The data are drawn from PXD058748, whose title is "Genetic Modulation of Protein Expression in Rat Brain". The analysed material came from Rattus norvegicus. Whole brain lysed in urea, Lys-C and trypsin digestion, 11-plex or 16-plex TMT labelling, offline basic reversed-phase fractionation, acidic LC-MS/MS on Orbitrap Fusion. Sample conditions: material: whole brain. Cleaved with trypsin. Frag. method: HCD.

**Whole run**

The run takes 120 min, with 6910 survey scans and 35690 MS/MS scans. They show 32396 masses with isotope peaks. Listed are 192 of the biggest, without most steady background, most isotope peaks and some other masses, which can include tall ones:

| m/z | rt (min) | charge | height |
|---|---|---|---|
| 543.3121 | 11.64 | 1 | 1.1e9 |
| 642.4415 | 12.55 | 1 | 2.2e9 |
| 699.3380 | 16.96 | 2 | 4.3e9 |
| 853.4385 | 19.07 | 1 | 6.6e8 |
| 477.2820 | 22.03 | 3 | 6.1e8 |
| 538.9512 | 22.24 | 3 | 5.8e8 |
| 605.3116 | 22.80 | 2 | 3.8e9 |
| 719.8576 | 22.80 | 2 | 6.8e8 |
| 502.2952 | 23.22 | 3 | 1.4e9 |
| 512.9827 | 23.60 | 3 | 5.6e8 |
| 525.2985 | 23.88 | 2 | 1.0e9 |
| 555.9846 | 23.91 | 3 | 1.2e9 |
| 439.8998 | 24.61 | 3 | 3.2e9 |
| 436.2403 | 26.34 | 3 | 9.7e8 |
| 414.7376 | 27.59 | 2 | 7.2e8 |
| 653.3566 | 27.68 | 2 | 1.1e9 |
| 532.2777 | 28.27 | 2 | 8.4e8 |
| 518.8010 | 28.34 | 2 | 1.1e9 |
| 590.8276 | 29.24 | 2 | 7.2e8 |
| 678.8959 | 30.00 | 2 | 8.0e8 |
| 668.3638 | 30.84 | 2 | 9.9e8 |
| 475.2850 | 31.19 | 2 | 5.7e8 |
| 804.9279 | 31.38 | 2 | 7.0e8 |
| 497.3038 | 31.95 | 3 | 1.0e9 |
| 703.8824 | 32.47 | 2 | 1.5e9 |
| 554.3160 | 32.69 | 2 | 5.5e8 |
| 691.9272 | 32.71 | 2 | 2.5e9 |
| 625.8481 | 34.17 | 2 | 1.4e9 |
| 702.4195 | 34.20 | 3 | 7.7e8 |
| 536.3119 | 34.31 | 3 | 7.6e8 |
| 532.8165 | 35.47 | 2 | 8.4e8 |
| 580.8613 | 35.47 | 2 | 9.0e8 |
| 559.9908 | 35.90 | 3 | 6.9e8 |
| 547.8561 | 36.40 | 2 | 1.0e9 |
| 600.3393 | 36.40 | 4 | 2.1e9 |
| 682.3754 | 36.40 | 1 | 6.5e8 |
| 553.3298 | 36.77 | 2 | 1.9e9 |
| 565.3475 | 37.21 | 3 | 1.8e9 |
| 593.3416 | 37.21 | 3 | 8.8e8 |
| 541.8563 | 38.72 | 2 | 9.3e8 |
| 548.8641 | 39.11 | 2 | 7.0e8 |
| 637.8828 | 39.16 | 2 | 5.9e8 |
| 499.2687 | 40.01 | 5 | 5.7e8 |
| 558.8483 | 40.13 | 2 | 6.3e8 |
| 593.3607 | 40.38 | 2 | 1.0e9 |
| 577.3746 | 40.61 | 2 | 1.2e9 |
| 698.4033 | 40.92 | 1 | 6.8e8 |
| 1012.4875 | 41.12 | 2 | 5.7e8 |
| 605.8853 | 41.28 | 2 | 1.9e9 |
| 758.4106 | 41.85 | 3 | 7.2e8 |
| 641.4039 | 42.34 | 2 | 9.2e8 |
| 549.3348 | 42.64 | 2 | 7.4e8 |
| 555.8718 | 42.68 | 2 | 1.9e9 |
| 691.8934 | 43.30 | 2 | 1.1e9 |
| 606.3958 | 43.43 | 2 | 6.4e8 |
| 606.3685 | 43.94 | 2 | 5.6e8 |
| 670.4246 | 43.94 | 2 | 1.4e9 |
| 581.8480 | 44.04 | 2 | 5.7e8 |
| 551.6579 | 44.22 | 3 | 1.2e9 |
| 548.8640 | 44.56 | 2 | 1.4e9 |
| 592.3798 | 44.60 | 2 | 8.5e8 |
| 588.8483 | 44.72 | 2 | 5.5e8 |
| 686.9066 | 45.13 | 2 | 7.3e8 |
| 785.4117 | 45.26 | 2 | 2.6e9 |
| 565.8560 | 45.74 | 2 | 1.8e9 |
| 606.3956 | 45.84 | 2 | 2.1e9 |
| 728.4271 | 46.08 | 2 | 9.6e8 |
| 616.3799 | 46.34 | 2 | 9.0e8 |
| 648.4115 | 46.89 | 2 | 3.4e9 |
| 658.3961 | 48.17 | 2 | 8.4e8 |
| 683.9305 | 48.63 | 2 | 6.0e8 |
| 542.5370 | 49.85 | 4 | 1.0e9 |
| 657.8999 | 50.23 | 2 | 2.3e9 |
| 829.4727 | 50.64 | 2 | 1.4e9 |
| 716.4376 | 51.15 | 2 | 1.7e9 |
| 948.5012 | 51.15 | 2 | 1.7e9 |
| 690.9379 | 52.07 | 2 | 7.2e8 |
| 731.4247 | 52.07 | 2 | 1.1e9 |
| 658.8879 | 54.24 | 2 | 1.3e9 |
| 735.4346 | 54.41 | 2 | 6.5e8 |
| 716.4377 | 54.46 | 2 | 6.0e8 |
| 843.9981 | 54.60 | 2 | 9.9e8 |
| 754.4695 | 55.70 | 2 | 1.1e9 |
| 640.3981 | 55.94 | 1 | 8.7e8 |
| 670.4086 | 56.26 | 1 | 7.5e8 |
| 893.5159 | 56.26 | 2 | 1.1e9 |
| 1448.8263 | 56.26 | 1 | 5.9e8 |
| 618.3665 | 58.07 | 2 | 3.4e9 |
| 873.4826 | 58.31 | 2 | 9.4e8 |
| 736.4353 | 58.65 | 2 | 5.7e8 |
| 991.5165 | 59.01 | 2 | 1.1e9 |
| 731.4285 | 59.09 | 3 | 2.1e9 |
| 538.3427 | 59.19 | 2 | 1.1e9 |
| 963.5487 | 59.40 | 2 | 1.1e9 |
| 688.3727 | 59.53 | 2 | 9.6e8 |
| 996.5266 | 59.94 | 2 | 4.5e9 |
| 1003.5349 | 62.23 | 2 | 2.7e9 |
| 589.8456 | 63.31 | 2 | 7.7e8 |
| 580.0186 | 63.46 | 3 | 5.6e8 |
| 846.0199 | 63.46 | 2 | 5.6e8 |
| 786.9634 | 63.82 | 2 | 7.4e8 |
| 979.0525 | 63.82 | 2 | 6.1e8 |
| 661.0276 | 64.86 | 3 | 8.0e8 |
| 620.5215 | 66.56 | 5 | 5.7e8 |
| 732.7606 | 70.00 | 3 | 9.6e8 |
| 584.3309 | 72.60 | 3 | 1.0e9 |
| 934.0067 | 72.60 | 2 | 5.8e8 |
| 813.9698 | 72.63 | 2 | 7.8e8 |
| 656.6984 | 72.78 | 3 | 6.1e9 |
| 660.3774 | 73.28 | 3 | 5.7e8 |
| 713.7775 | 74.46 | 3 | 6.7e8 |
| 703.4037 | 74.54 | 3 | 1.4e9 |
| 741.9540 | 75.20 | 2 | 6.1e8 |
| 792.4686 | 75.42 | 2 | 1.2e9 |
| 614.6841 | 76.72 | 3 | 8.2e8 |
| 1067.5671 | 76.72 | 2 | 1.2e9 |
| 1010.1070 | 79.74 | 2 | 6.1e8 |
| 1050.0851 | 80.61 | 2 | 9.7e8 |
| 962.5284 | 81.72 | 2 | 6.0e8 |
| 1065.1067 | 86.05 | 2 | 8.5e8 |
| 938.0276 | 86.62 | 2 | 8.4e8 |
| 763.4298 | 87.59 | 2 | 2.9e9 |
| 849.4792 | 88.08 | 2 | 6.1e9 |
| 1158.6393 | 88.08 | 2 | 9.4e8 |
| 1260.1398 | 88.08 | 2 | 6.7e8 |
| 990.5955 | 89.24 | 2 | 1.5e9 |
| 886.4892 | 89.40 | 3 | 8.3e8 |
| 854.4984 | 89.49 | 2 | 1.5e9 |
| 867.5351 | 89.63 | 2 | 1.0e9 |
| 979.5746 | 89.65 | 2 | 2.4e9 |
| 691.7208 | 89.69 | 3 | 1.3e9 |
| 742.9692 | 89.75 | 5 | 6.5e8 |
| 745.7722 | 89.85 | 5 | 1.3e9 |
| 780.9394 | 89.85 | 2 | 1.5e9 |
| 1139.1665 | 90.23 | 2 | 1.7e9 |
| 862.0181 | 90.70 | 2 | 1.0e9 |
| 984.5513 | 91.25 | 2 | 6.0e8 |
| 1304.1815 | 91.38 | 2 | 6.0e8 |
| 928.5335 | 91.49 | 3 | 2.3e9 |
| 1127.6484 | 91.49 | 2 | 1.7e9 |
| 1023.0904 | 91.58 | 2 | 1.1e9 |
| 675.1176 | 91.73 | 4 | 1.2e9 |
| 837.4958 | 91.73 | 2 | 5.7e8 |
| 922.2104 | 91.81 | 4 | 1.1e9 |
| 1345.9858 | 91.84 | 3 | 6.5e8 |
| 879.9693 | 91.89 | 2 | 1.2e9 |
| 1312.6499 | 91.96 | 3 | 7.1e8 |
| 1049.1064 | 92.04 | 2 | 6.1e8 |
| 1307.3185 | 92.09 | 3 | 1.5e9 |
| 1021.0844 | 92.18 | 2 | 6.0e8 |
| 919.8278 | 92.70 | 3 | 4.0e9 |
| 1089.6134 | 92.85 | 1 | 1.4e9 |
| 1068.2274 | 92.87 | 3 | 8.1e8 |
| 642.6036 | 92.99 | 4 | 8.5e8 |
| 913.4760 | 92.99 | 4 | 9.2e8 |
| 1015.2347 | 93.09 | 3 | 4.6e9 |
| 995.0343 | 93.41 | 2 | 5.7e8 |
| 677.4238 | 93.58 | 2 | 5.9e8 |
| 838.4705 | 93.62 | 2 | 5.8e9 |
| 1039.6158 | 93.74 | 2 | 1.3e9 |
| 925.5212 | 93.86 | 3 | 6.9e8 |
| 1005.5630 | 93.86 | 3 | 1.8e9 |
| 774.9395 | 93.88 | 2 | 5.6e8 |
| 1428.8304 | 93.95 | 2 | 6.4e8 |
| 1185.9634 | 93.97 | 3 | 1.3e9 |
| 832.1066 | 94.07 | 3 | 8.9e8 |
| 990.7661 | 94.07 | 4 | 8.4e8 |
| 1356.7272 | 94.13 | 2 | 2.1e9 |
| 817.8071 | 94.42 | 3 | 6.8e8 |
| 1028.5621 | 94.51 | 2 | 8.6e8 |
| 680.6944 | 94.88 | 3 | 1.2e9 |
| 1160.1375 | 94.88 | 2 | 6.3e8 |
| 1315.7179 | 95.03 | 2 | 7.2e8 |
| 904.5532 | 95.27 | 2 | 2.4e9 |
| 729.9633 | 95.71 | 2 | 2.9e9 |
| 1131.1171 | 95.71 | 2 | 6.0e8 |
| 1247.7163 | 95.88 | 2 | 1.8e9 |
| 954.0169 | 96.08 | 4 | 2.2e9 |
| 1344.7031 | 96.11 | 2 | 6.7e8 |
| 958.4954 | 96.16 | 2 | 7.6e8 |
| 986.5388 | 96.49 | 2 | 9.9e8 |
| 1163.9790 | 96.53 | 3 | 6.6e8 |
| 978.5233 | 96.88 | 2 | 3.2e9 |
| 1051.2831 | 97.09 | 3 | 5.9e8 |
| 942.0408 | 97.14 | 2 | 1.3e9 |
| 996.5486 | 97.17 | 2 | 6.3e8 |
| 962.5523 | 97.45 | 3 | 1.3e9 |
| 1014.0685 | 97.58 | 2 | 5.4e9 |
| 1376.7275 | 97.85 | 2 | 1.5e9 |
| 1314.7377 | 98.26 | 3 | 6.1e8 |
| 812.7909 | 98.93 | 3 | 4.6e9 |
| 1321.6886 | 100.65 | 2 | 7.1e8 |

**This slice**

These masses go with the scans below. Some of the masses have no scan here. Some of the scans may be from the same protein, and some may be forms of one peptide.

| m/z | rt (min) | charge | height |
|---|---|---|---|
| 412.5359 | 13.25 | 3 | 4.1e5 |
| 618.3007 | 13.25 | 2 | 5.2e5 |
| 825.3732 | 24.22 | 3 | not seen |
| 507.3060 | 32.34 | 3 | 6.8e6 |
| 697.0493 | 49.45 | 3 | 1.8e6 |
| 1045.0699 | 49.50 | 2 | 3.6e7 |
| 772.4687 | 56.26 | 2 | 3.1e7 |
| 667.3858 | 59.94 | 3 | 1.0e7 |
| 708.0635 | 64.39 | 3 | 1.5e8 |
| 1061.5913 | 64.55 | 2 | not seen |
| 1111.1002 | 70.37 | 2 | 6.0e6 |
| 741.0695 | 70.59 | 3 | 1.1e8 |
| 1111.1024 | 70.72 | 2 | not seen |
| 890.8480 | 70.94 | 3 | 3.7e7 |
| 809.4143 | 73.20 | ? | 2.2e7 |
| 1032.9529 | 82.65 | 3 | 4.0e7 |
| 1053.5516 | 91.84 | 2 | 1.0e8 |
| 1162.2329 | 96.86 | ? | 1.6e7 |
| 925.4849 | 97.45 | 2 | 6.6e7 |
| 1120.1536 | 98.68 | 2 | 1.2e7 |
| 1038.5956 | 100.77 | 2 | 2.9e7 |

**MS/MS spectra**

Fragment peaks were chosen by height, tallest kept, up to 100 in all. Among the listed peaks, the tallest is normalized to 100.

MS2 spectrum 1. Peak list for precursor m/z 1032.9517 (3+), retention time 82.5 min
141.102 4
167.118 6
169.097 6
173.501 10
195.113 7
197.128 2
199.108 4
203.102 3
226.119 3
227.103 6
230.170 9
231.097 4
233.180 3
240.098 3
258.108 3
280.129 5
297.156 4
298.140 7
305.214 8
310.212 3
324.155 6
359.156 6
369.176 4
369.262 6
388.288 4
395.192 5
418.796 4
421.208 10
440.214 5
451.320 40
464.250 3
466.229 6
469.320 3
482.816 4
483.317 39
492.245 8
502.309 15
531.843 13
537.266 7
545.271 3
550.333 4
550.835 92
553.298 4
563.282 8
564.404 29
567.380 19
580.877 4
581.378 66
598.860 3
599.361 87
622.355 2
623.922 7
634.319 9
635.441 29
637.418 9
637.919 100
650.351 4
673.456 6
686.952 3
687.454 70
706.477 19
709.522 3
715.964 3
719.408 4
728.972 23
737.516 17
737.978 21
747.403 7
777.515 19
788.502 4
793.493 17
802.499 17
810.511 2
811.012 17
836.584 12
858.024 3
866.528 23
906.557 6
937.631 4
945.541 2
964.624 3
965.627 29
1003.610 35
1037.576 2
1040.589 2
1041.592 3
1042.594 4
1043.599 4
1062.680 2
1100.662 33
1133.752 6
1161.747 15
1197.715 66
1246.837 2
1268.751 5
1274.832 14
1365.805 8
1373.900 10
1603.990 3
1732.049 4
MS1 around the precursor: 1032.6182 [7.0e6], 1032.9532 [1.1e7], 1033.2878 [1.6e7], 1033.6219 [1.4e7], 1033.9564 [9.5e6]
Ion assignments:
mz,ion
451.320,y1
564.404,y2
635.441,y3
706.477,y4
777.515,y5
906.557,y6
1003.610,y7
502.309,y7^2+
1100.662,y8
550.835,y8^2+
1197.715,y9
599.361,y9^2+
1268.751,y10
1365.805,y11
737.516,b1
369.262,b1^2+
836.584,b2
418.796,b2^2+
965.627,b3
483.317,b3^2+
1062.680,b4
531.843,b4^2+
1161.747,b5
581.378,b5^2+
1274.832,b6
637.919,b6^2+
1373.900,b7
687.454,b7^2+
737.978,b8^2+
1603.990,b9
802.499,b9^2+
1732.049,b10
866.528,b10^2+
728.972,b8-H2O^2+
793.493,b9-H2O^2+
709.522,a1
937.631,a3
1133.752,a5
1246.837,a6
141.102,internal-PA-CO
167.118,internal-PP-CO
169.097,internal-PA
195.113,internal-PP
197.128,internal-PV
199.108,internal-EP-CO
203.102,internal-TE-CO
226.119,internal-QP
227.103,internal-EP
231.097,internal-TE
240.098,internal-EQ-H2O
258.108,internal-EQ
280.129,internal-PEA-H2O
297.156,internal-QPA
298.140,internal-PEA
310.212,internal-PVL
324.155,internal-PPE
359.156,internal-TEQ
369.176,internal-PEAA
395.192,internal-PPEA
421.208,internal-PPPE
440.214,internal-PEAAA
466.229,internal-PPEAA
492.245,internal-PPPEA
537.266,internal-PPEAAA
553.298,internal-PEAAAL
563.282,internal-PPPEAA
305.214,intact tag
Top candidate: [TMTpro]-K[TMTpro]VEPVLVTEQPAPPPEAAALK[TMTpro] (confidence 99%)
Protein: Kinectin 1 (Ktn1, A0A8I6A4W2)

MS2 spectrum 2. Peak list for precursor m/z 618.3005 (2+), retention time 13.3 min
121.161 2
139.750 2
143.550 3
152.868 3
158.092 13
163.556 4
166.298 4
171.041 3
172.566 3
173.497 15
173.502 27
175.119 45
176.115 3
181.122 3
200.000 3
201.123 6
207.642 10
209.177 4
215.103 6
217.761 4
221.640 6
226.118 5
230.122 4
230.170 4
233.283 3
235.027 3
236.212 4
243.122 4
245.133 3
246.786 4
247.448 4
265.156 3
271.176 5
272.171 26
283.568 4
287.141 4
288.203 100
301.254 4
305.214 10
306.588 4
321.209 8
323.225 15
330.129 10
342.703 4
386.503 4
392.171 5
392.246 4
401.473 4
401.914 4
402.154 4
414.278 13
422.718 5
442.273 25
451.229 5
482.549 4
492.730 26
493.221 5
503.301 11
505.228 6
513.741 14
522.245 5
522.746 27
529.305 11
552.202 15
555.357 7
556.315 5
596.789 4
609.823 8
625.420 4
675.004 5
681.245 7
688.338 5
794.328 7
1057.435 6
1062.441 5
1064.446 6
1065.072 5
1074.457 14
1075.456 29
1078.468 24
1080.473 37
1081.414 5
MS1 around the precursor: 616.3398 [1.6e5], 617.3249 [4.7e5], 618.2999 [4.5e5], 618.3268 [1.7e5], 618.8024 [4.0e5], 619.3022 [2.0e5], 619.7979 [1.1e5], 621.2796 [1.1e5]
Ion assignments:
mz,ion
175.119,y1
392.171,y3
552.202,y4
681.245,y5
794.328,y6
442.273,b1
555.357,b2
422.718,b4^2+
451.229,b5^2+
158.092,y1-NH3
522.245,b6-H2O^2+
414.278,a1
305.214,intact tag
Top candidate: [TMTpro]-HLEC[Carbamidomethyl]GC[Carbamidomethyl]R (confidence 85%)
Protein: Slit homolog 3 protein (Slit3, O88280)

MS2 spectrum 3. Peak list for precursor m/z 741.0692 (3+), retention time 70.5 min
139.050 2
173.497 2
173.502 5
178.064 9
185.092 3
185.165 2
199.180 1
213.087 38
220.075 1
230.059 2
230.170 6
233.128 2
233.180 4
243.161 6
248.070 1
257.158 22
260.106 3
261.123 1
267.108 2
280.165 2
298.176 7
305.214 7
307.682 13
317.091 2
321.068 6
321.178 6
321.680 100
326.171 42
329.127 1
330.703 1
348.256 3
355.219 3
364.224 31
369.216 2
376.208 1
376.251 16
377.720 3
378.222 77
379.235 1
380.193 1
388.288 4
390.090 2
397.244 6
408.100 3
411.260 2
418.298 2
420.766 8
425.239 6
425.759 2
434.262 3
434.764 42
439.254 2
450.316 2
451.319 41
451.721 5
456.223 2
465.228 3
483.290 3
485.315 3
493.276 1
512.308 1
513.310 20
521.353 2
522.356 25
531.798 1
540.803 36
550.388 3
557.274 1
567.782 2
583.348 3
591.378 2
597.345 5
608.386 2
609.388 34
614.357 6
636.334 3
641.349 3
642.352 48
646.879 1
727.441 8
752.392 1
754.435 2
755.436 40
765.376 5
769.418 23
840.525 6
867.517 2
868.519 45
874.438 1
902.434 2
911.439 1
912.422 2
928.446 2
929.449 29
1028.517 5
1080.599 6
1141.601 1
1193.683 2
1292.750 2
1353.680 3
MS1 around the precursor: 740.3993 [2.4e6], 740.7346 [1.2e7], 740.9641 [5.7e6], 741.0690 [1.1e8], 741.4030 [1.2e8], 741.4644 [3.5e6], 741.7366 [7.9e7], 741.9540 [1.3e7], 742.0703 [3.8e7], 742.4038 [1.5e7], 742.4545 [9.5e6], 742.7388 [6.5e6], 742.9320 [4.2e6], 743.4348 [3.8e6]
Ion assignments:
mz,ion
451.319,y1
522.356,y2
609.388,y3
769.418,y4
929.449,y5
465.228,y5^2+
1028.517,y6
1141.601,y7
1353.680,y9
376.251,b1
513.310,b2
257.158,b2^2+
642.352,b3
321.680,b3^2+
755.436,b4
378.222,b4^2+
868.519,b5
434.764,b5^2+
483.290,b6^2+
1080.599,b7
540.803,b7^2+
1193.683,b8
597.345,b8^2+
1292.750,b9
646.879,b9^2+
591.378,y3-H2O
752.392,y4-NH3
376.208,y4-H2O^2+
911.439,y5-H2O
912.422,y5-NH3
456.223,y5-H2O^2+
369.216,b4-H2O^2+
425.759,b5-H2O^2+
531.798,b7-H2O^2+
348.256,a1
485.315,a2
614.357,a3
727.441,a4
840.525,a5
185.092,internal-PD-CO
213.087,internal-PD
220.075,internal-C[Carbamidomethyl]S-CO
230.059,internal-C[Carbamidomethyl]S-H2O
248.070,internal-C[Carbamidomethyl]S
260.106,internal-VC[Carbamidomethyl]
267.108,internal-HE
321.068,internal-C[Carbamidomethyl]C[Carbamidomethyl]
326.171,internal-LPD
380.193,internal-HEI
390.090,internal-C[Carbamidomethyl]C[Carbamidomethyl]S-H2O
408.100,internal-C[Carbamidomethyl]C[Carbamidomethyl]S
425.239,internal-PDLV
439.254,internal-ILPD
493.276,internal-HEIL
305.214,intact tag
Top candidate: [TMTpro]-AHEILPDLVC[Carbamidomethyl]C[Carbamidomethyl]SAK[TMTpro] (confidence 99%)
Protein: T-complex protein 1 subunit theta (Cct8, D4ACB8)

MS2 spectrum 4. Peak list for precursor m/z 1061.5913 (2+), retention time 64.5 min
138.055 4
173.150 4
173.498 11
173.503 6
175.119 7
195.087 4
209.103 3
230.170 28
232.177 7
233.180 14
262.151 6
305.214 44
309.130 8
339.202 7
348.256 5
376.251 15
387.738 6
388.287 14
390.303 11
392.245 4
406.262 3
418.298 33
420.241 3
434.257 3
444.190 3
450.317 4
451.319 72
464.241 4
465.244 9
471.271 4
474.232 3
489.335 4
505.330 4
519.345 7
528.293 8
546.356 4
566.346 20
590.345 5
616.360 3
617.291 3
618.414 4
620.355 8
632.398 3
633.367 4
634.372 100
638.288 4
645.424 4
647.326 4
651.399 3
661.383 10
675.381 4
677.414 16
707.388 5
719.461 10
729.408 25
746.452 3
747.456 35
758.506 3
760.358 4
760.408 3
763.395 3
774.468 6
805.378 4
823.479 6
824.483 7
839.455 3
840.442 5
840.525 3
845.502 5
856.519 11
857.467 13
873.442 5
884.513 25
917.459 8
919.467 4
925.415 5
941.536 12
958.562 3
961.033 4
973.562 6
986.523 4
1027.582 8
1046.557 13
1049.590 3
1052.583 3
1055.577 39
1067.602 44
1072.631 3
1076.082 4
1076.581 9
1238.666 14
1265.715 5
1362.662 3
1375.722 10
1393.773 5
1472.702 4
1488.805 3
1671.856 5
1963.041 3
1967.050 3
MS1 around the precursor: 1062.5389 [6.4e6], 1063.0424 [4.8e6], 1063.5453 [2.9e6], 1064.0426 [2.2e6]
Ion assignments:
mz,ion
451.319,y1
566.346,y2
729.408,y3
857.467,y4
1067.602,y6
1238.666,y8
1375.722,y9
1488.805,y10
418.298,b1
519.345,b2
634.372,b3
747.456,b4
884.513,b5
941.536,b6
471.271,b6^2+
1055.577,b7
528.293,b7^2+
1265.715,b9
633.367,b9^2+
1393.773,b10
1671.856,b12
839.455,y4-H2O
840.442,y4-NH3
1049.590,y6-H2O
616.360,b3-H2O
390.303,a1
719.461,a4
856.519,a5
1027.582,a7
1052.583,precursor-H2O^2+
195.087,internal-HG
309.130,internal-HGN
339.202,internal-PLQ
617.291,internal-PLQYD
305.214,intact tag
Top candidate: [TMTpro]-LTDIHGNPLQYDK[TMTpro] (confidence 99%)
Protein: 3'(2'),5'-bisphosphate nucleotidase 1 (Bpnt1, Q9Z1N4)

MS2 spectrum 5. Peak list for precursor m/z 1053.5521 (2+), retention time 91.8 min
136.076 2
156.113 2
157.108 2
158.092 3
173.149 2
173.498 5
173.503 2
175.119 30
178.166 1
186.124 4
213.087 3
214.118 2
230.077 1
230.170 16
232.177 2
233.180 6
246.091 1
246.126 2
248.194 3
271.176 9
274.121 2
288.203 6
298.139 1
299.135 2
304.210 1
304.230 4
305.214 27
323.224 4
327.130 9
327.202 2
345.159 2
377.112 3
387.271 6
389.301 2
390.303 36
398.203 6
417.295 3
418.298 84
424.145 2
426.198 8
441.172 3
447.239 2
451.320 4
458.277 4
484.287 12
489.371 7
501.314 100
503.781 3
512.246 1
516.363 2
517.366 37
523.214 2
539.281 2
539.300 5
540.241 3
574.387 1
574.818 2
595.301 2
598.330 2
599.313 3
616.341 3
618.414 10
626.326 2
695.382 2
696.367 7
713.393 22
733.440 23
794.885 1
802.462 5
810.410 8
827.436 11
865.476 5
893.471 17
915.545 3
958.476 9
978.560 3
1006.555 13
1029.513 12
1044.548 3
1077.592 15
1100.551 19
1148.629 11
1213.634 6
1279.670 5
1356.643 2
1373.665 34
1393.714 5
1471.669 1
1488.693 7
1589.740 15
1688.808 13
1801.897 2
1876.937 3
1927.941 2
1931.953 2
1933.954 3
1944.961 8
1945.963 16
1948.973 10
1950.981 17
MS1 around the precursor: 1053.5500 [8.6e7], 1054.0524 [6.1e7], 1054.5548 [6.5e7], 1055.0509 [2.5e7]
Ion assignments:
mz,ion
175.119,y1
288.203,y2
387.271,y3
501.314,y4
616.341,y5
713.393,y6
827.436,y7
958.476,y8
1029.513,y9
1100.551,y10
1213.634,y11
1373.665,y12
1488.693,y13
1589.740,y14
1688.808,y15
418.298,b1
517.366,b2
618.414,b3
733.440,b4
893.471,b5
1006.555,b6
1077.592,b7
1148.629,b8
1279.670,b9
1393.714,b10
157.108,y1-H2O
158.092,y1-NH3
271.176,y2-NH3
484.287,y4-NH3
598.330,y5-H2O
599.313,y5-NH3
695.382,y6-H2O
696.367,y6-NH3
810.410,y7-NH3
1356.643,y12-NH3
1471.669,y13-NH3
390.303,a1
489.371,a2
865.476,a5
978.560,a6
1044.548,precursor-H2O^2+
186.124,internal-NV-CO
213.087,internal-PD
214.118,internal-NV
230.077,internal-DN
246.091,internal-MN
246.126,internal-C[Carbamidomethyl]I-CO
274.121,internal-C[Carbamidomethyl]I
327.130,internal-NPD
327.202,internal-NVL
345.159,internal-C[Carbamidomethyl]IA
377.112,internal-TDC[Carbamidomethyl]
426.198,internal-PDNV
441.172,internal-NPDN
539.281,internal-PDNVL
305.214,intact tag
Top candidate: [TMTpro]-LVTDC[Carbamidomethyl]IAAMNPDNVLR (confidence 99%)
Protein: 3'(2'),5'-bisphosphate nucleotidase 1 (Bpnt1, Q9Z1N4)

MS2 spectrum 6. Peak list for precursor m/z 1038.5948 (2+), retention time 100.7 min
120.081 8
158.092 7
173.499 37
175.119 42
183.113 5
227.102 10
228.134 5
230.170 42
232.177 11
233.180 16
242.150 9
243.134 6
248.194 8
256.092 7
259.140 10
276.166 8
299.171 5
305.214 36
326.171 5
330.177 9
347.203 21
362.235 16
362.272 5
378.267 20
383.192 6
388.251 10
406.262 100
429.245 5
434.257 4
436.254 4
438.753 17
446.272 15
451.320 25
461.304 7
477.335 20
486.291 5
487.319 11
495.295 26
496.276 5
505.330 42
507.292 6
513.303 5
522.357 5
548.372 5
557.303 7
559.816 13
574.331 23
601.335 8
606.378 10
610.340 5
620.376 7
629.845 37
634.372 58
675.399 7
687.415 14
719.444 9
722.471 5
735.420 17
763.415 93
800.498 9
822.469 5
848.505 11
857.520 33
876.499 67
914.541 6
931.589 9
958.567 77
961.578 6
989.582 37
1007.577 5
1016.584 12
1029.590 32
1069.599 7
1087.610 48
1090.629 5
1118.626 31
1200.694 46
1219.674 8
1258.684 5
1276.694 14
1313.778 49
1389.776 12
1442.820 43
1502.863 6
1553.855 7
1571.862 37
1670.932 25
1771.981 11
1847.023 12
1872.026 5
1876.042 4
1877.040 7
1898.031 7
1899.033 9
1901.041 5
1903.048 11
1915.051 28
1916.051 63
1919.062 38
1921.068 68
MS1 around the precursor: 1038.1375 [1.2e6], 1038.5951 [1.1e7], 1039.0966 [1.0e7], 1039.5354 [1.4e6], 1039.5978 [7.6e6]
Ion assignments:
mz,ion
175.119,y1
276.166,y2
347.203,y3
446.272,y4
574.331,y5
687.415,y6
800.498,y7
857.520,y8
958.567,y9
1087.610,y10
1200.694,y11
1313.778,y12
1442.820,y13
1571.862,y14
1670.932,y15
406.262,b1
505.330,b2
634.372,b3
763.415,b4
876.499,b5
989.582,b6
1118.626,b7
1219.674,b8
1276.694,b9
1389.776,b10
1502.863,b11
158.092,y1-NH3
259.140,y2-NH3
330.177,y3-NH3
429.245,y4-NH3
557.303,y5-NH3
1069.599,y10-H2O
1553.855,y14-H2O
487.319,b2-H2O
1258.684,b9-H2O
378.267,a1
477.335,a2
606.378,a3
735.420,a4
848.505,a5
1090.629,a7
1029.590,precursor-H2O^2+
228.134,internal-QV
242.150,internal-IQ
243.134,internal-EL
299.171,internal-QVA
305.214,intact tag
Top candidate: [TMTpro]-TVEELLETGLIQVATR (confidence 99%)
Protein: Kinectin 1 (Ktn1, A0A8I6A4W2)

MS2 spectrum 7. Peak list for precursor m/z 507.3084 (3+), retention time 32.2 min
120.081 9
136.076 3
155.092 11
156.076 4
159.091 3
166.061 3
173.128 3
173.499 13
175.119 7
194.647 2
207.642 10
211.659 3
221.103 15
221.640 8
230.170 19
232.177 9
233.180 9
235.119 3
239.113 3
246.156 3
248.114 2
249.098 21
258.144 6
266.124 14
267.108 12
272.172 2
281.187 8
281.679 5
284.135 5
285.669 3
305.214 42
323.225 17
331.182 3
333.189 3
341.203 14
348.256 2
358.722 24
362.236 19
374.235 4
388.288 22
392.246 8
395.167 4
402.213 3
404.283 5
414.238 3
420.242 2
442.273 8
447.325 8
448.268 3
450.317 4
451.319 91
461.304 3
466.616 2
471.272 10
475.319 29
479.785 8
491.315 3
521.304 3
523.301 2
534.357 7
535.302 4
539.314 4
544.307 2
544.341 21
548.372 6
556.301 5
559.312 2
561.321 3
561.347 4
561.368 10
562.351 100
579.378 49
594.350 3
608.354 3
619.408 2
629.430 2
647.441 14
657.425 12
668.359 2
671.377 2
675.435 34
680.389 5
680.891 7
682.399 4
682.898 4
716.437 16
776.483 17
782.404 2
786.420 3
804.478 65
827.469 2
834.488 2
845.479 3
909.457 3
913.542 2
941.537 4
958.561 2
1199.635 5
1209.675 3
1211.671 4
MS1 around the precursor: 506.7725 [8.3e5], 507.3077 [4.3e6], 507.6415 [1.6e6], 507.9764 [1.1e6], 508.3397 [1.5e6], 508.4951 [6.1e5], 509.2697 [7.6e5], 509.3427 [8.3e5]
Ion assignments:
mz,ion
451.319,y1
579.378,y2
716.437,y3
358.722,y3^2+
845.479,y4
958.561,y5
479.785,y5^2+
523.301,y6^2+
362.236,b1
475.319,b2
562.351,b3
675.435,b4
804.478,b5
941.537,b6
471.272,b6^2+
535.302,b7^2+
561.368,y2-H2O
281.679,y2-NH3^2+
827.469,y4-H2O
414.238,y4-H2O^2+
544.341,b3-H2O
657.425,b4-H2O
447.325,a2
534.357,a3
647.441,a4
776.483,a5
913.542,a6
239.113,internal-EH-CO
249.098,internal-EH-H2O
266.124,internal-HQ
267.108,internal-EH
395.167,internal-EHQ
305.214,intact tag
Top candidate: [TMTpro]-GLSLEHQK[TMTpro] (confidence 99%)
Protein: MTSS I-BAR domain containing 2 (Mtss2, D4A3S6)

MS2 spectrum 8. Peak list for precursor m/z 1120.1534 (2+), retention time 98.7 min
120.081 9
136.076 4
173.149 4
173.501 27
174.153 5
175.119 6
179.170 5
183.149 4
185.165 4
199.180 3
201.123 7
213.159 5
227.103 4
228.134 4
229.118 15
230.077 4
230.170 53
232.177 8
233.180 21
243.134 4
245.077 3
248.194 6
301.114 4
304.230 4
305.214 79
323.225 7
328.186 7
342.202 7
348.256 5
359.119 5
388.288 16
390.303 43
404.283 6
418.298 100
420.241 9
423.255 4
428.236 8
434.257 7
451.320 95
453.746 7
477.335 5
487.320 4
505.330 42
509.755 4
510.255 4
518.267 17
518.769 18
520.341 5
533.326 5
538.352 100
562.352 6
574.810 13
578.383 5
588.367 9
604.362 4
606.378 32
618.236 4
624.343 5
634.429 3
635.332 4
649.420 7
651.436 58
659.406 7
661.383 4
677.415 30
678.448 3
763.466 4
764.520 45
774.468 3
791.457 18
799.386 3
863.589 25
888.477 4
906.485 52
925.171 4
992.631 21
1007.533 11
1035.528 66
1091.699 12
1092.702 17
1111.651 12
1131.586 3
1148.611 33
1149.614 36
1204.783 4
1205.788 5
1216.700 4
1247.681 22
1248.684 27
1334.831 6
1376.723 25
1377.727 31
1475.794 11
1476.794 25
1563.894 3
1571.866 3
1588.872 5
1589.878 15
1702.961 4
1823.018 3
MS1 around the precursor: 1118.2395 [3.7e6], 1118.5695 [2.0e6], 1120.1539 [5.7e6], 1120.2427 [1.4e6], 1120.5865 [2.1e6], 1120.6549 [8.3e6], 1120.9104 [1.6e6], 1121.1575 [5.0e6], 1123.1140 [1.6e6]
Ion assignments:
mz,ion
451.320,y1
538.352,y2
651.436,y3
764.520,y4
863.589,y5
992.631,y6
1091.699,y7
1204.783,y8
418.298,b1
505.330,b2
606.378,b3
677.415,b4
791.457,b5
906.485,b6
1035.528,b7
1148.611,b8
1247.681,b9
1376.723,b10
1475.794,b11
1588.872,b12
520.341,y2-H2O
487.320,b2-H2O
588.367,b3-H2O
659.406,b4-H2O
888.477,b6-H2O
1131.586,b8-NH3
390.303,a1
477.335,a2
578.383,a3
649.420,a4
763.466,a5
1007.533,a7
1111.651,precursor-NH3^2+
185.165,internal-IV-CO
201.123,internal-LS
213.159,internal-IV
229.118,internal-VE
230.077,internal-ND
243.134,internal-EI
245.077,internal-DE
301.114,internal-AND
328.186,internal-VEV
342.202,internal-EIV
359.119,internal-NDE
305.214,intact tag
1149.614,b8 M+1
1205.788,y8 M+1
1248.684,b9 M+1
1377.727,b10 M+1
Top candidate: [TMTpro]-LSTANDEIVEVLLSK[TMTpro] (confidence 99%)
Protein: Regulator of MON1-CCZ1 complex (Rmc1, Q5PPI8)

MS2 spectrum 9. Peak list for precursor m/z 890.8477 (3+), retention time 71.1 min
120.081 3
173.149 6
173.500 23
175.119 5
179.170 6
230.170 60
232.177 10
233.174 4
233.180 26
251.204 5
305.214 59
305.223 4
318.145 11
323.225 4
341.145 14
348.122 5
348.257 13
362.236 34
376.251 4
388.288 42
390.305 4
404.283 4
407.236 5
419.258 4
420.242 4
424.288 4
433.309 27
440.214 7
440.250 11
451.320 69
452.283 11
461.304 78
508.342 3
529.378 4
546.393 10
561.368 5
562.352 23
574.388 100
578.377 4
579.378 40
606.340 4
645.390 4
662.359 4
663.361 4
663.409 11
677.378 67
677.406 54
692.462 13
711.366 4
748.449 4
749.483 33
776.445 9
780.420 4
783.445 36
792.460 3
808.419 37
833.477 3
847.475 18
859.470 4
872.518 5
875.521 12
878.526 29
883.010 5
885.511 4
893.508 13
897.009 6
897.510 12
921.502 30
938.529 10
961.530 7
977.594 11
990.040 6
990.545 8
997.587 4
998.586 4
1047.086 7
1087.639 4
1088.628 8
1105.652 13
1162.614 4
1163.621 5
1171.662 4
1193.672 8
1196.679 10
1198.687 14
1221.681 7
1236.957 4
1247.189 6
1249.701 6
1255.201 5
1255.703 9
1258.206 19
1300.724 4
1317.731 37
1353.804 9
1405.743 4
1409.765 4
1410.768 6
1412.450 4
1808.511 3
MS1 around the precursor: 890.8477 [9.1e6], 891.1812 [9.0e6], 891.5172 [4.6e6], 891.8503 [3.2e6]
Ion assignments:
mz,ion
451.320,y1
579.378,y2
692.462,y3
749.483,y4
878.526,y5
977.594,y6
1105.652,y7
1317.731,y9
875.521,y10^2+
997.587,y12^2+
362.236,b1
461.304,b2
562.352,b3
677.378,b4
808.419,b5
921.502,b6
1353.804,b7
677.406,b7^2+
783.445,b9^2+
847.475,b10^2+
897.009,b11^2+
961.530,b12^2+
990.040,b13^2+
561.368,y2-H2O
1087.639,y7-H2O
1088.628,y7-NH3
433.309,a2
780.420,a5
893.508,a6
341.145,internal-PDQ
348.122,internal-TDM
440.214,internal-PDQV
546.393,internal-IK[TMTpro]
645.390,internal-K[TMTpro]PD
792.460,internal-DMIK[TMTpro]
305.214,intact tag
897.510,b11^2+ M+1
990.545,b13^2+ M+1
Top candidate: [TMTpro]-GVTDMIK[TMTpro]PDQVEGIQK[TMTpro] (confidence 99%)
Protein: Kinectin 1 (Ktn1, A0A8I6A4W2)

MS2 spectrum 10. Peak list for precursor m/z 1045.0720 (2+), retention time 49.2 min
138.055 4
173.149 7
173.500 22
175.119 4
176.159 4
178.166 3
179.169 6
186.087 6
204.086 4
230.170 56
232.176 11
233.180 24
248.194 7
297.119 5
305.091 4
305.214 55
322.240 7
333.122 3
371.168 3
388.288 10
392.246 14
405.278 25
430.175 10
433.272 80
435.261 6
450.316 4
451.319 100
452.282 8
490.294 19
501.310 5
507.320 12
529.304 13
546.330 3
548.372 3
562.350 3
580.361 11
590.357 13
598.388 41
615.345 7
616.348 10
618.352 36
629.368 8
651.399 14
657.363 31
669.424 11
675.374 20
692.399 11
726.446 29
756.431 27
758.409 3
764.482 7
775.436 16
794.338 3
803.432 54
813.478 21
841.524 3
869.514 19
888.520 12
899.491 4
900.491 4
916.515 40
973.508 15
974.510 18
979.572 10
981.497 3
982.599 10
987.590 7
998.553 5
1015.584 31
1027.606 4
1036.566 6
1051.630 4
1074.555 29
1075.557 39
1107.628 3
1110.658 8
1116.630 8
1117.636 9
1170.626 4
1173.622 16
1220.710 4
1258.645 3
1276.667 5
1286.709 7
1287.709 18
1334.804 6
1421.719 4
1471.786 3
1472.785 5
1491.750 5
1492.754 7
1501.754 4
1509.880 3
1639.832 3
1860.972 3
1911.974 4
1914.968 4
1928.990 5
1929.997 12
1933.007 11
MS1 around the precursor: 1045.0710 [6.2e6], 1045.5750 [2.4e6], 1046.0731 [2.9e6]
Ion assignments:
mz,ion
451.319,y1
598.388,y2
669.424,y3
726.446,y4
813.478,y5
973.508,y6
1074.555,y7
1173.622,y8
1286.709,y9
1471.786,y11
433.272,b1
490.294,b2
618.352,b3
675.374,b4
803.432,b5
916.515,b6
1015.584,b7
1116.630,b8
1276.667,b9
1491.750,b12
1639.832,y13-NH3
657.363,b4-H2O
899.491,b6-NH3
998.553,b7-NH3
1258.645,b9-H2O
405.278,a1
590.357,a3
775.436,a5
888.520,a6
987.590,a7
1036.566,precursor-NH3^2+
186.087,internal-GQ
305.091,internal-C[Carbamidomethyl]SG
371.168,internal-GQGQ
305.214,intact tag
900.491,b6-NH3 M+1
974.510,y6 M+1
1075.557,y7 M+1
1117.636,b8 M+1
1472.785,y11 M+1
1492.754,b12 M+1
Top candidate: [TMTpro]-QGQGQLVTC[Carbamidomethyl]SGAFK[TMTpro] (confidence 99%)
Protein: Damage-specific DNA binding protein 1 (Ddb1, A0ABK0LHY0)

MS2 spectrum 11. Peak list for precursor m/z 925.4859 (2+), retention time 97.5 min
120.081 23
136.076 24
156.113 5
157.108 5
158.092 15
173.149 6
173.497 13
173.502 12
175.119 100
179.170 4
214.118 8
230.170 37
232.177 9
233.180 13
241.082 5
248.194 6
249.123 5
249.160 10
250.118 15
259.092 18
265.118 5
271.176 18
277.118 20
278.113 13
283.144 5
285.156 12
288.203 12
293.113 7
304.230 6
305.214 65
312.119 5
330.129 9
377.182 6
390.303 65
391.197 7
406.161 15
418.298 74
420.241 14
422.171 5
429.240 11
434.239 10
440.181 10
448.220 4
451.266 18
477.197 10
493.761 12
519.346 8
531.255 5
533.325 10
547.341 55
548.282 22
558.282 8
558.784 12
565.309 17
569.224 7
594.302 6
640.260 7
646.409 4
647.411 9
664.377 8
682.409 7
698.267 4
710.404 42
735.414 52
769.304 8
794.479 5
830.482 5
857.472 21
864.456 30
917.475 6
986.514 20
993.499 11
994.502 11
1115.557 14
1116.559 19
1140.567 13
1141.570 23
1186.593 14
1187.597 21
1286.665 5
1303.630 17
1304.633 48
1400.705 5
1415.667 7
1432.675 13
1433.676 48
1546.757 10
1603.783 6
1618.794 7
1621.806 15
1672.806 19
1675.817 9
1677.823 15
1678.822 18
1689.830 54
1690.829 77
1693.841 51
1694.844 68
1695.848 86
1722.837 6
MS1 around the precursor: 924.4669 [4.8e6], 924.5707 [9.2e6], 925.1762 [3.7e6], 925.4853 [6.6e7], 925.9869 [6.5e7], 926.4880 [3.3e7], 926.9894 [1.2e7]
Ion assignments:
mz,ion
175.119,y1
288.203,y2
451.266,y3
565.309,y4
664.377,y5
735.414,y6
864.456,y7
993.499,y8
1140.567,y9
1303.630,y10
1432.675,y11
418.298,b1
547.341,b2
710.404,b3
857.472,b4
986.514,b5
1115.557,b6
1186.593,b7
157.108,y1-H2O
158.092,y1-NH3
271.176,y2-NH3
434.239,y3-NH3
548.282,y4-NH3
390.303,a1
519.346,a2
682.409,a3
285.156,internal-AVN
312.119,internal-EEA-H2O
330.129,internal-EEA
377.182,internal-VNY
391.197,internal-NYL
406.161,internal-FEE
422.171,internal-EYF-H2O
440.181,internal-EYF
448.220,internal-AVNY
477.197,internal-FEEA
569.224,internal-EYFE
120.081,imm F
136.076,imm Y
305.214,intact tag
994.502,y8 M+1
1116.559,b6 M+1
1187.597,b7 M+1
Top candidate: [TMTpro]-IEYFEEAVNYLR (confidence 99%)
Protein: Acyl-coenzyme A thioesterase 1 (Acot1, O88267) (or a close relative)

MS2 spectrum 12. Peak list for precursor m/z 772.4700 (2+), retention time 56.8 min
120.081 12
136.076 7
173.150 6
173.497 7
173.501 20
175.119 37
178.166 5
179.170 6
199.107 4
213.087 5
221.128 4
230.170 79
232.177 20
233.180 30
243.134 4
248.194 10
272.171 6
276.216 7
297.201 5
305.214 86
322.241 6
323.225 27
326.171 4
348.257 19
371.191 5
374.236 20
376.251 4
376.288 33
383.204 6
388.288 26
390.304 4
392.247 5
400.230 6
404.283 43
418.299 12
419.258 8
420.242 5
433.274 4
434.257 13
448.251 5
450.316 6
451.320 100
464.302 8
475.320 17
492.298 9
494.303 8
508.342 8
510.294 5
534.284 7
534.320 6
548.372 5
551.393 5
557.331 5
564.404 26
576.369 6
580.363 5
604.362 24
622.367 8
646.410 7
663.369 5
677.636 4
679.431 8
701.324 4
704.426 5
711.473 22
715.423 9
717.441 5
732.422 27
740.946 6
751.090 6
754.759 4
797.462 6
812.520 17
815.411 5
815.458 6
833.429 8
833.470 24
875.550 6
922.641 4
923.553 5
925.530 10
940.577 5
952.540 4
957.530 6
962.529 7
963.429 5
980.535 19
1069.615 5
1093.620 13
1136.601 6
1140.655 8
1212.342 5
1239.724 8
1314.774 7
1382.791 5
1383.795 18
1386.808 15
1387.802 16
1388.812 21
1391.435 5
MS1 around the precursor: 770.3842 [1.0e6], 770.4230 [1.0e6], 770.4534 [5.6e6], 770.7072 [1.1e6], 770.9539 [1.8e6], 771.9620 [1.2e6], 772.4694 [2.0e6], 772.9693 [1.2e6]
Ion assignments:
mz,ion
451.320,y1
564.404,y2
711.473,y3
812.520,y4
940.577,y5
1069.615,y6
1140.655,y7
404.283,b1
475.320,b2
604.362,b3
732.422,b4
833.470,b5
980.535,b6
1093.620,b7
923.553,y5-NH3
815.458,b5-H2O
962.529,b6-H2O
376.288,a1
576.369,a3
704.426,a4
952.540,a6
120.081,imm F
305.214,intact tag
Top candidate: [TMTpro]-VAEQTFIK[TMTpro] (confidence 99%)
Protein: SH3-containing GRB2-like protein 3-interacting protein 1 (Sgip1, P0DJJ3)

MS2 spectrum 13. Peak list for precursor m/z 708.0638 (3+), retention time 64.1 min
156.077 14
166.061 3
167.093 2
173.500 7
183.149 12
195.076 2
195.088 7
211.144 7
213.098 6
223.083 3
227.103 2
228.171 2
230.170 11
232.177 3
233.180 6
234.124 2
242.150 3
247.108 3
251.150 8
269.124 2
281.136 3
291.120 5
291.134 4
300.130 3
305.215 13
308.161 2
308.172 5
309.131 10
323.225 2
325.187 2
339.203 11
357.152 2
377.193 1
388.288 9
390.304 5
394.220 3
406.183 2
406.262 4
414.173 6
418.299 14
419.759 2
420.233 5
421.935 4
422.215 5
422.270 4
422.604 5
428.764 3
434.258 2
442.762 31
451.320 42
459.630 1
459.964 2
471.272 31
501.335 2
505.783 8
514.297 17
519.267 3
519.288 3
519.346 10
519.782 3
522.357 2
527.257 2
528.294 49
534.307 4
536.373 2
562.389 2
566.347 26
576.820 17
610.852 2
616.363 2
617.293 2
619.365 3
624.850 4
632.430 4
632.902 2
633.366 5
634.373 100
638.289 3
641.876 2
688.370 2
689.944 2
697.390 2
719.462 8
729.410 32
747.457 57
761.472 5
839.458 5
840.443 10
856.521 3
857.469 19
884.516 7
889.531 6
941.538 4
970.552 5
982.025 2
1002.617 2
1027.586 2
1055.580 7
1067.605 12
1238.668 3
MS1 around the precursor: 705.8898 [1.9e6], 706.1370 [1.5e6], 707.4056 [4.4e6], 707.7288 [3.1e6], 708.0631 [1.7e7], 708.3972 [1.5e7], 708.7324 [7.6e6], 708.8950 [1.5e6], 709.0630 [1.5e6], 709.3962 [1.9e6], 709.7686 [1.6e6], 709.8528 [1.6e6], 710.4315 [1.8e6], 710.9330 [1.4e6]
Same neutral mass as scan 4, at another charge and at about the same time. The peaks in common include scan 4's b7^2+, b9^2+, y1, y2, y3, y4, y6 and y8.
Ion assignments:
mz,ion
451.320,y1
566.347,y2
729.410,y3
857.469,y4
970.552,y5
1067.605,y6
534.307,y6^2+
1238.668,y8
688.370,y9^2+
418.299,b1
519.346,b2
634.373,b3
747.457,b4
884.516,b5
442.762,b5^2+
941.538,b6
471.272,b6^2+
1055.580,b7
528.294,b7^2+
576.820,b8^2+
633.366,b9^2+
697.390,b10^2+
839.458,y4-H2O
840.443,y4-NH3
420.233,y4-H2O^2+
501.335,b2-H2O
616.363,b3-H2O
519.288,b7-H2O^2+
519.782,b7-NH3^2+
624.850,b9-NH3^2+
390.304,a1
719.462,a4
856.521,a5
1027.586,a7
167.093,internal-HG-CO
183.149,internal-PL-CO
195.088,internal-HG
211.144,internal-PL
242.150,internal-LQ
251.150,internal-IH
269.124,internal-GNP
308.172,internal-IHG
309.131,internal-HGN
325.187,internal-NPL
339.203,internal-PLQ
406.183,internal-HGNP
422.215,internal-IHGN
617.293,internal-PLQYD
305.215,intact tag
Top candidate: [TMTpro]-LTDIHGNPLQYDK[TMTpro] (confidence 99%)
Protein: 3'(2'),5'-bisphosphate nucleotidase 1 (Bpnt1, Q9Z1N4)

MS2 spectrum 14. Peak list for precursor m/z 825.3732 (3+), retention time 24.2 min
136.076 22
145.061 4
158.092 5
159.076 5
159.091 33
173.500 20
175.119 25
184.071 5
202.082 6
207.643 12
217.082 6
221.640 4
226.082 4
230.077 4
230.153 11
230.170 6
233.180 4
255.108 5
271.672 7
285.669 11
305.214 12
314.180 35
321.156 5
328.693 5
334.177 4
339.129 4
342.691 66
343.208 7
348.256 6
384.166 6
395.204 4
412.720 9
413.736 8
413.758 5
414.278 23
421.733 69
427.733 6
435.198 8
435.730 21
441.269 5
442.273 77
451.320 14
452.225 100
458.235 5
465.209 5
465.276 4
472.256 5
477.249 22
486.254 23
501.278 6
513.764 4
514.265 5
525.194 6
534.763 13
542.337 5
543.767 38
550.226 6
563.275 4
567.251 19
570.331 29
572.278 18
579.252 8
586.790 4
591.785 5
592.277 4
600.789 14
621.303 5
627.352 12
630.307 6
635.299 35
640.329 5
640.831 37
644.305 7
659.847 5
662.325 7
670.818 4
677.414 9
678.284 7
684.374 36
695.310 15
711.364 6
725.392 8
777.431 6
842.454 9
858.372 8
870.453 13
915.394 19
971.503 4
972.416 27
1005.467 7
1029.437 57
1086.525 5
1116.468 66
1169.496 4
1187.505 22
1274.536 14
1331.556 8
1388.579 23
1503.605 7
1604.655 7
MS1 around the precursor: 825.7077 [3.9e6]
Ion assignments:
mz,ion
175.119,y1
395.204,y3
452.225,y4
567.251,y5
695.310,y6
858.372,y7
915.394,y8
972.416,y9
1029.437,y10
1116.468,y11
1187.505,y12
1274.536,y13
1331.556,y14
1388.579,y15
1503.605,y16
1604.655,y17
442.273,b1
221.640,b1^2+
570.331,b2
285.669,b2^2+
627.352,b3
314.180,b3^2+
684.374,b4
342.691,b4^2+
870.453,b5
435.730,b5^2+
971.503,b6
486.254,b6^2+
1086.525,b7
543.767,b7^2+
572.278,b8^2+
600.789,b9^2+
644.305,b10^2+
158.092,y1-NH3
321.156,y2-NH3
435.198,y4-NH3
550.226,y5-NH3
678.284,y6-NH3
1169.496,y12-H2O
334.177,b4-NH3^2+
477.249,b6-H2O^2+
534.763,b7-H2O^2+
563.275,b8-H2O^2+
591.785,b9-H2O^2+
592.277,b9-NH3^2+
635.299,b10-H2O^2+
670.818,b11-H2O^2+
414.278,a1
542.337,a2
842.454,a5
145.061,internal-GS
159.076,internal-SA
184.071,internal-GGS-H2O
202.082,internal-GGS
217.082,internal-TD
230.077,internal-DGG
136.076,imm Y
159.091,imm W
305.214,intact tag
Top candidate: [TMTpro]-HQGGWTDGGSASGGGYQDGGYR (confidence 99%)
Protein: Protein FAM98A (Fam98a, Q5FWT1)

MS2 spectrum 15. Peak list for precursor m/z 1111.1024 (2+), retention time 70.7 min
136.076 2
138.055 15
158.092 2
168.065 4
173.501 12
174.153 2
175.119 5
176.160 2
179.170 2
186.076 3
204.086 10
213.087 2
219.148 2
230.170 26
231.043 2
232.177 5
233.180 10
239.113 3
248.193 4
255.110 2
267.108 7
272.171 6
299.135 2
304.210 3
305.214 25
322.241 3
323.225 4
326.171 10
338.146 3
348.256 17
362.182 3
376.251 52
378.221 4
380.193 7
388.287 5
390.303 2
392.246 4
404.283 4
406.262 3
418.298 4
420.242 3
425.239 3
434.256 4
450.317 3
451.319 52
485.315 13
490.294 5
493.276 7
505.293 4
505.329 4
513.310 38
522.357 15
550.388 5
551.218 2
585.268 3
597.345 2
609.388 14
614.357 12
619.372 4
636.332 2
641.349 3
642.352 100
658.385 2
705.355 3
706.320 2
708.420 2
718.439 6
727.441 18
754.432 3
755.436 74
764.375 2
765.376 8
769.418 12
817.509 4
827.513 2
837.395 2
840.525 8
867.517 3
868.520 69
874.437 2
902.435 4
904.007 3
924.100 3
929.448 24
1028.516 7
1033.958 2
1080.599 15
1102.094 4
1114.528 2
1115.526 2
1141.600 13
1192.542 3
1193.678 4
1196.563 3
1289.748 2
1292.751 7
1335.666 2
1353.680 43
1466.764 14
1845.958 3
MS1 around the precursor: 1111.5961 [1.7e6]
Same neutral mass as scan 3, at another charge and at about the same time. Recurring here: scan 3's y1, y2, y3, y4, y5, y6, y7 and y9.
Ion assignments:
mz,ion
451.319,y1
522.357,y2
609.388,y3
769.418,y4
929.448,y5
1028.516,y6
1141.600,y7
1353.680,y9
1466.764,y10
1845.958,y13
376.251,b1
513.310,b2
642.352,b3
755.436,b4
868.520,b5
1080.599,b7
1193.678,b8
597.345,b8^2+
1292.751,b9
505.329,y2-NH3
1335.666,y9-H2O
348.256,a1
485.315,a2
614.357,a3
727.441,a4
840.525,a5
1102.094,precursor-H2O^2+
213.087,internal-PD
239.113,internal-HE-CO
267.108,internal-HE
326.171,internal-LPD
362.182,internal-HEI-H2O
380.193,internal-HEI
425.239,internal-PDLV
493.276,internal-HEIL
585.268,internal-PDLVC[Carbamidomethyl]
305.214,intact tag
Top candidate: [TMTpro]-AHEILPDLVC[Carbamidomethyl]C[Carbamidomethyl]SAK[TMTpro] (confidence 99%)
Protein: T-complex protein 1 subunit theta (Cct8, D4ACB8)

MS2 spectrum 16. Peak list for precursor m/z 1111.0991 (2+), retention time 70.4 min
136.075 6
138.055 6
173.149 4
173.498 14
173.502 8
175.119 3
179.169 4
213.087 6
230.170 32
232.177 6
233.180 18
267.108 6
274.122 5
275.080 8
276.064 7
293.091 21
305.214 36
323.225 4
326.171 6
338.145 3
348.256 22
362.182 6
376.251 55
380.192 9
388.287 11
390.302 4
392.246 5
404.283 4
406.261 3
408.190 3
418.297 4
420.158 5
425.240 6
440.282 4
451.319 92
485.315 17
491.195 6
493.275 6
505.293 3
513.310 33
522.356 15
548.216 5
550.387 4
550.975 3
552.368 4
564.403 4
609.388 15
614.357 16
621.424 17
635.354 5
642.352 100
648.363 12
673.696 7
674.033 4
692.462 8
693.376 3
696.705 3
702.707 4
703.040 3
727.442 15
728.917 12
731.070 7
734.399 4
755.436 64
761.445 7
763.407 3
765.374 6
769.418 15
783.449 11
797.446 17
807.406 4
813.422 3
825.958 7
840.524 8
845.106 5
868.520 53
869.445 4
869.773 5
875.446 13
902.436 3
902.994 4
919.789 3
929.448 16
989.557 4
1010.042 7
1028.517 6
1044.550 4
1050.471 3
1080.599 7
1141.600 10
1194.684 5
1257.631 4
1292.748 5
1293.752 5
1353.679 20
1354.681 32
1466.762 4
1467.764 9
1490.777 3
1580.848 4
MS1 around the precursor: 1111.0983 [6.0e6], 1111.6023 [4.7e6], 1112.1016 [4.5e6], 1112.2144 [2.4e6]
Same neutral mass as scan 3, at another charge and at about the same time. Shared peaks include scan 3's y1, y2, y3, y4, y5, y6, y7 and y9.
Ion assignments:
mz,ion
451.319,y1
522.356,y2
609.388,y3
769.418,y4
929.448,y5
1028.517,y6
1141.600,y7
1353.679,y9
1466.762,y10
376.251,b1
513.310,b2
642.352,b3
755.436,b4
868.520,b5
1080.599,b7
1292.748,b9
348.256,a1
485.315,a2
614.357,a3
727.442,a4
840.524,a5
213.087,internal-PD
267.108,internal-HE
326.171,internal-LPD
362.182,internal-HEI-H2O
380.192,internal-HEI
425.240,internal-PDLV
493.275,internal-HEIL
305.214,intact tag
1293.752,b9 M+1
1354.681,y9 M+1
Top candidate: [TMTpro]-AHEILPDLVC[Carbamidomethyl]C[Carbamidomethyl]SAK[TMTpro] (confidence 99%)
Protein: T-complex protein 1 subunit theta (Cct8, D4ACB8)

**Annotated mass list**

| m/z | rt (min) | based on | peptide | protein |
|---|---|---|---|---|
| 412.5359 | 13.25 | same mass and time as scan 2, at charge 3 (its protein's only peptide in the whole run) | [TMTpro]-HLEC[Carbamidomethyl]GC[Carbamidomethyl]R | Slit3 (rests on one peptide) |
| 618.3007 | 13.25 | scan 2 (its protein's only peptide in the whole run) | [TMTpro]-HLEC[Carbamidomethyl]GC[Carbamidomethyl]R | Slit3 (rests on one peptide) |
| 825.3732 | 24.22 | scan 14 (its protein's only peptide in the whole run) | [TMTpro]-HQGGWTDGGSASGGGYQDGGYR | Fam98a (rests on one peptide) |
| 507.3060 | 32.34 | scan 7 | [TMTpro]-GLSLEHQK[TMTpro] | Mtss2 |
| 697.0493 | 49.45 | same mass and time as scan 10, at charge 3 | [TMTpro]-QGQGQLVTC[Carbamidomethyl]SGAFK[TMTpro] | Ddb1 |
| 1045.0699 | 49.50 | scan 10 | [TMTpro]-QGQGQLVTC[Carbamidomethyl]SGAFK[TMTpro] | Ddb1 |
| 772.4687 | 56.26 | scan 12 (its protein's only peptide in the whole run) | [TMTpro]-VAEQTFIK[TMTpro] | Sgip1 (rests on one peptide) |
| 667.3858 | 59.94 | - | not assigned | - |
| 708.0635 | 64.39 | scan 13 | [TMTpro]-LTDIHGNPLQYDK[TMTpro] | Bpnt1 |
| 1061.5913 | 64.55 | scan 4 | [TMTpro]-LTDIHGNPLQYDK[TMTpro] | Bpnt1 |
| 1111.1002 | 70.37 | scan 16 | [TMTpro]-AHEILPDLVC[Carbamidomethyl]C[Carbamidomethyl]SAK[TMTpro] | Cct8 |
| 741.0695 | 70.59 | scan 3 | [TMTpro]-AHEILPDLVC[Carbamidomethyl]C[Carbamidomethyl]SAK[TMTpro] | Cct8 |
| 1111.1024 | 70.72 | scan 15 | [TMTpro]-AHEILPDLVC[Carbamidomethyl]C[Carbamidomethyl]SAK[TMTpro] | Cct8 |
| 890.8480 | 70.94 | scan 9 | [TMTpro]-GVTDMIK[TMTpro]PDQVEGIQK[TMTpro] | Ktn1 |
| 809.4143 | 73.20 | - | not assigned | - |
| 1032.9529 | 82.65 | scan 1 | [TMTpro]-K[TMTpro]VEPVLVTEQPAPPPEAAALK[TMTpro] | Ktn1 |
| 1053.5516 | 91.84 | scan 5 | [TMTpro]-LVTDC[Carbamidomethyl]IAAMNPDNVLR | Bpnt1 |
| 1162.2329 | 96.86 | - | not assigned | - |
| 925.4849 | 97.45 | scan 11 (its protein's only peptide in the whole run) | [TMTpro]-IEYFEEAVNYLR | Acot1 (or a close relative) (rests on one peptide) |
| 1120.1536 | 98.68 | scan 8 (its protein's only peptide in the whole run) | [TMTpro]-LSTANDEIVEVLLSK[TMTpro] | Rmc1 (rests on one peptide) |
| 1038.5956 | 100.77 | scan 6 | [TMTpro]-TVEELLETGLIQVATR | Ktn1 |

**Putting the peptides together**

- Scans 1, 6 and 9: 3 peptides of Kinectin 1 (Ktn1, A0A8I6A4W2). These scans cover residues 142-162, 252-267 and 748-763 of its 1325 residues.
- Scans 4, 5 and 13: 2 peptides of 3'(2'),5'-bisphosphate nucleotidase 1 (Bpnt1, Q9Z1N4). These scans cover residues 202-217 and 262-274 of its 308 residues.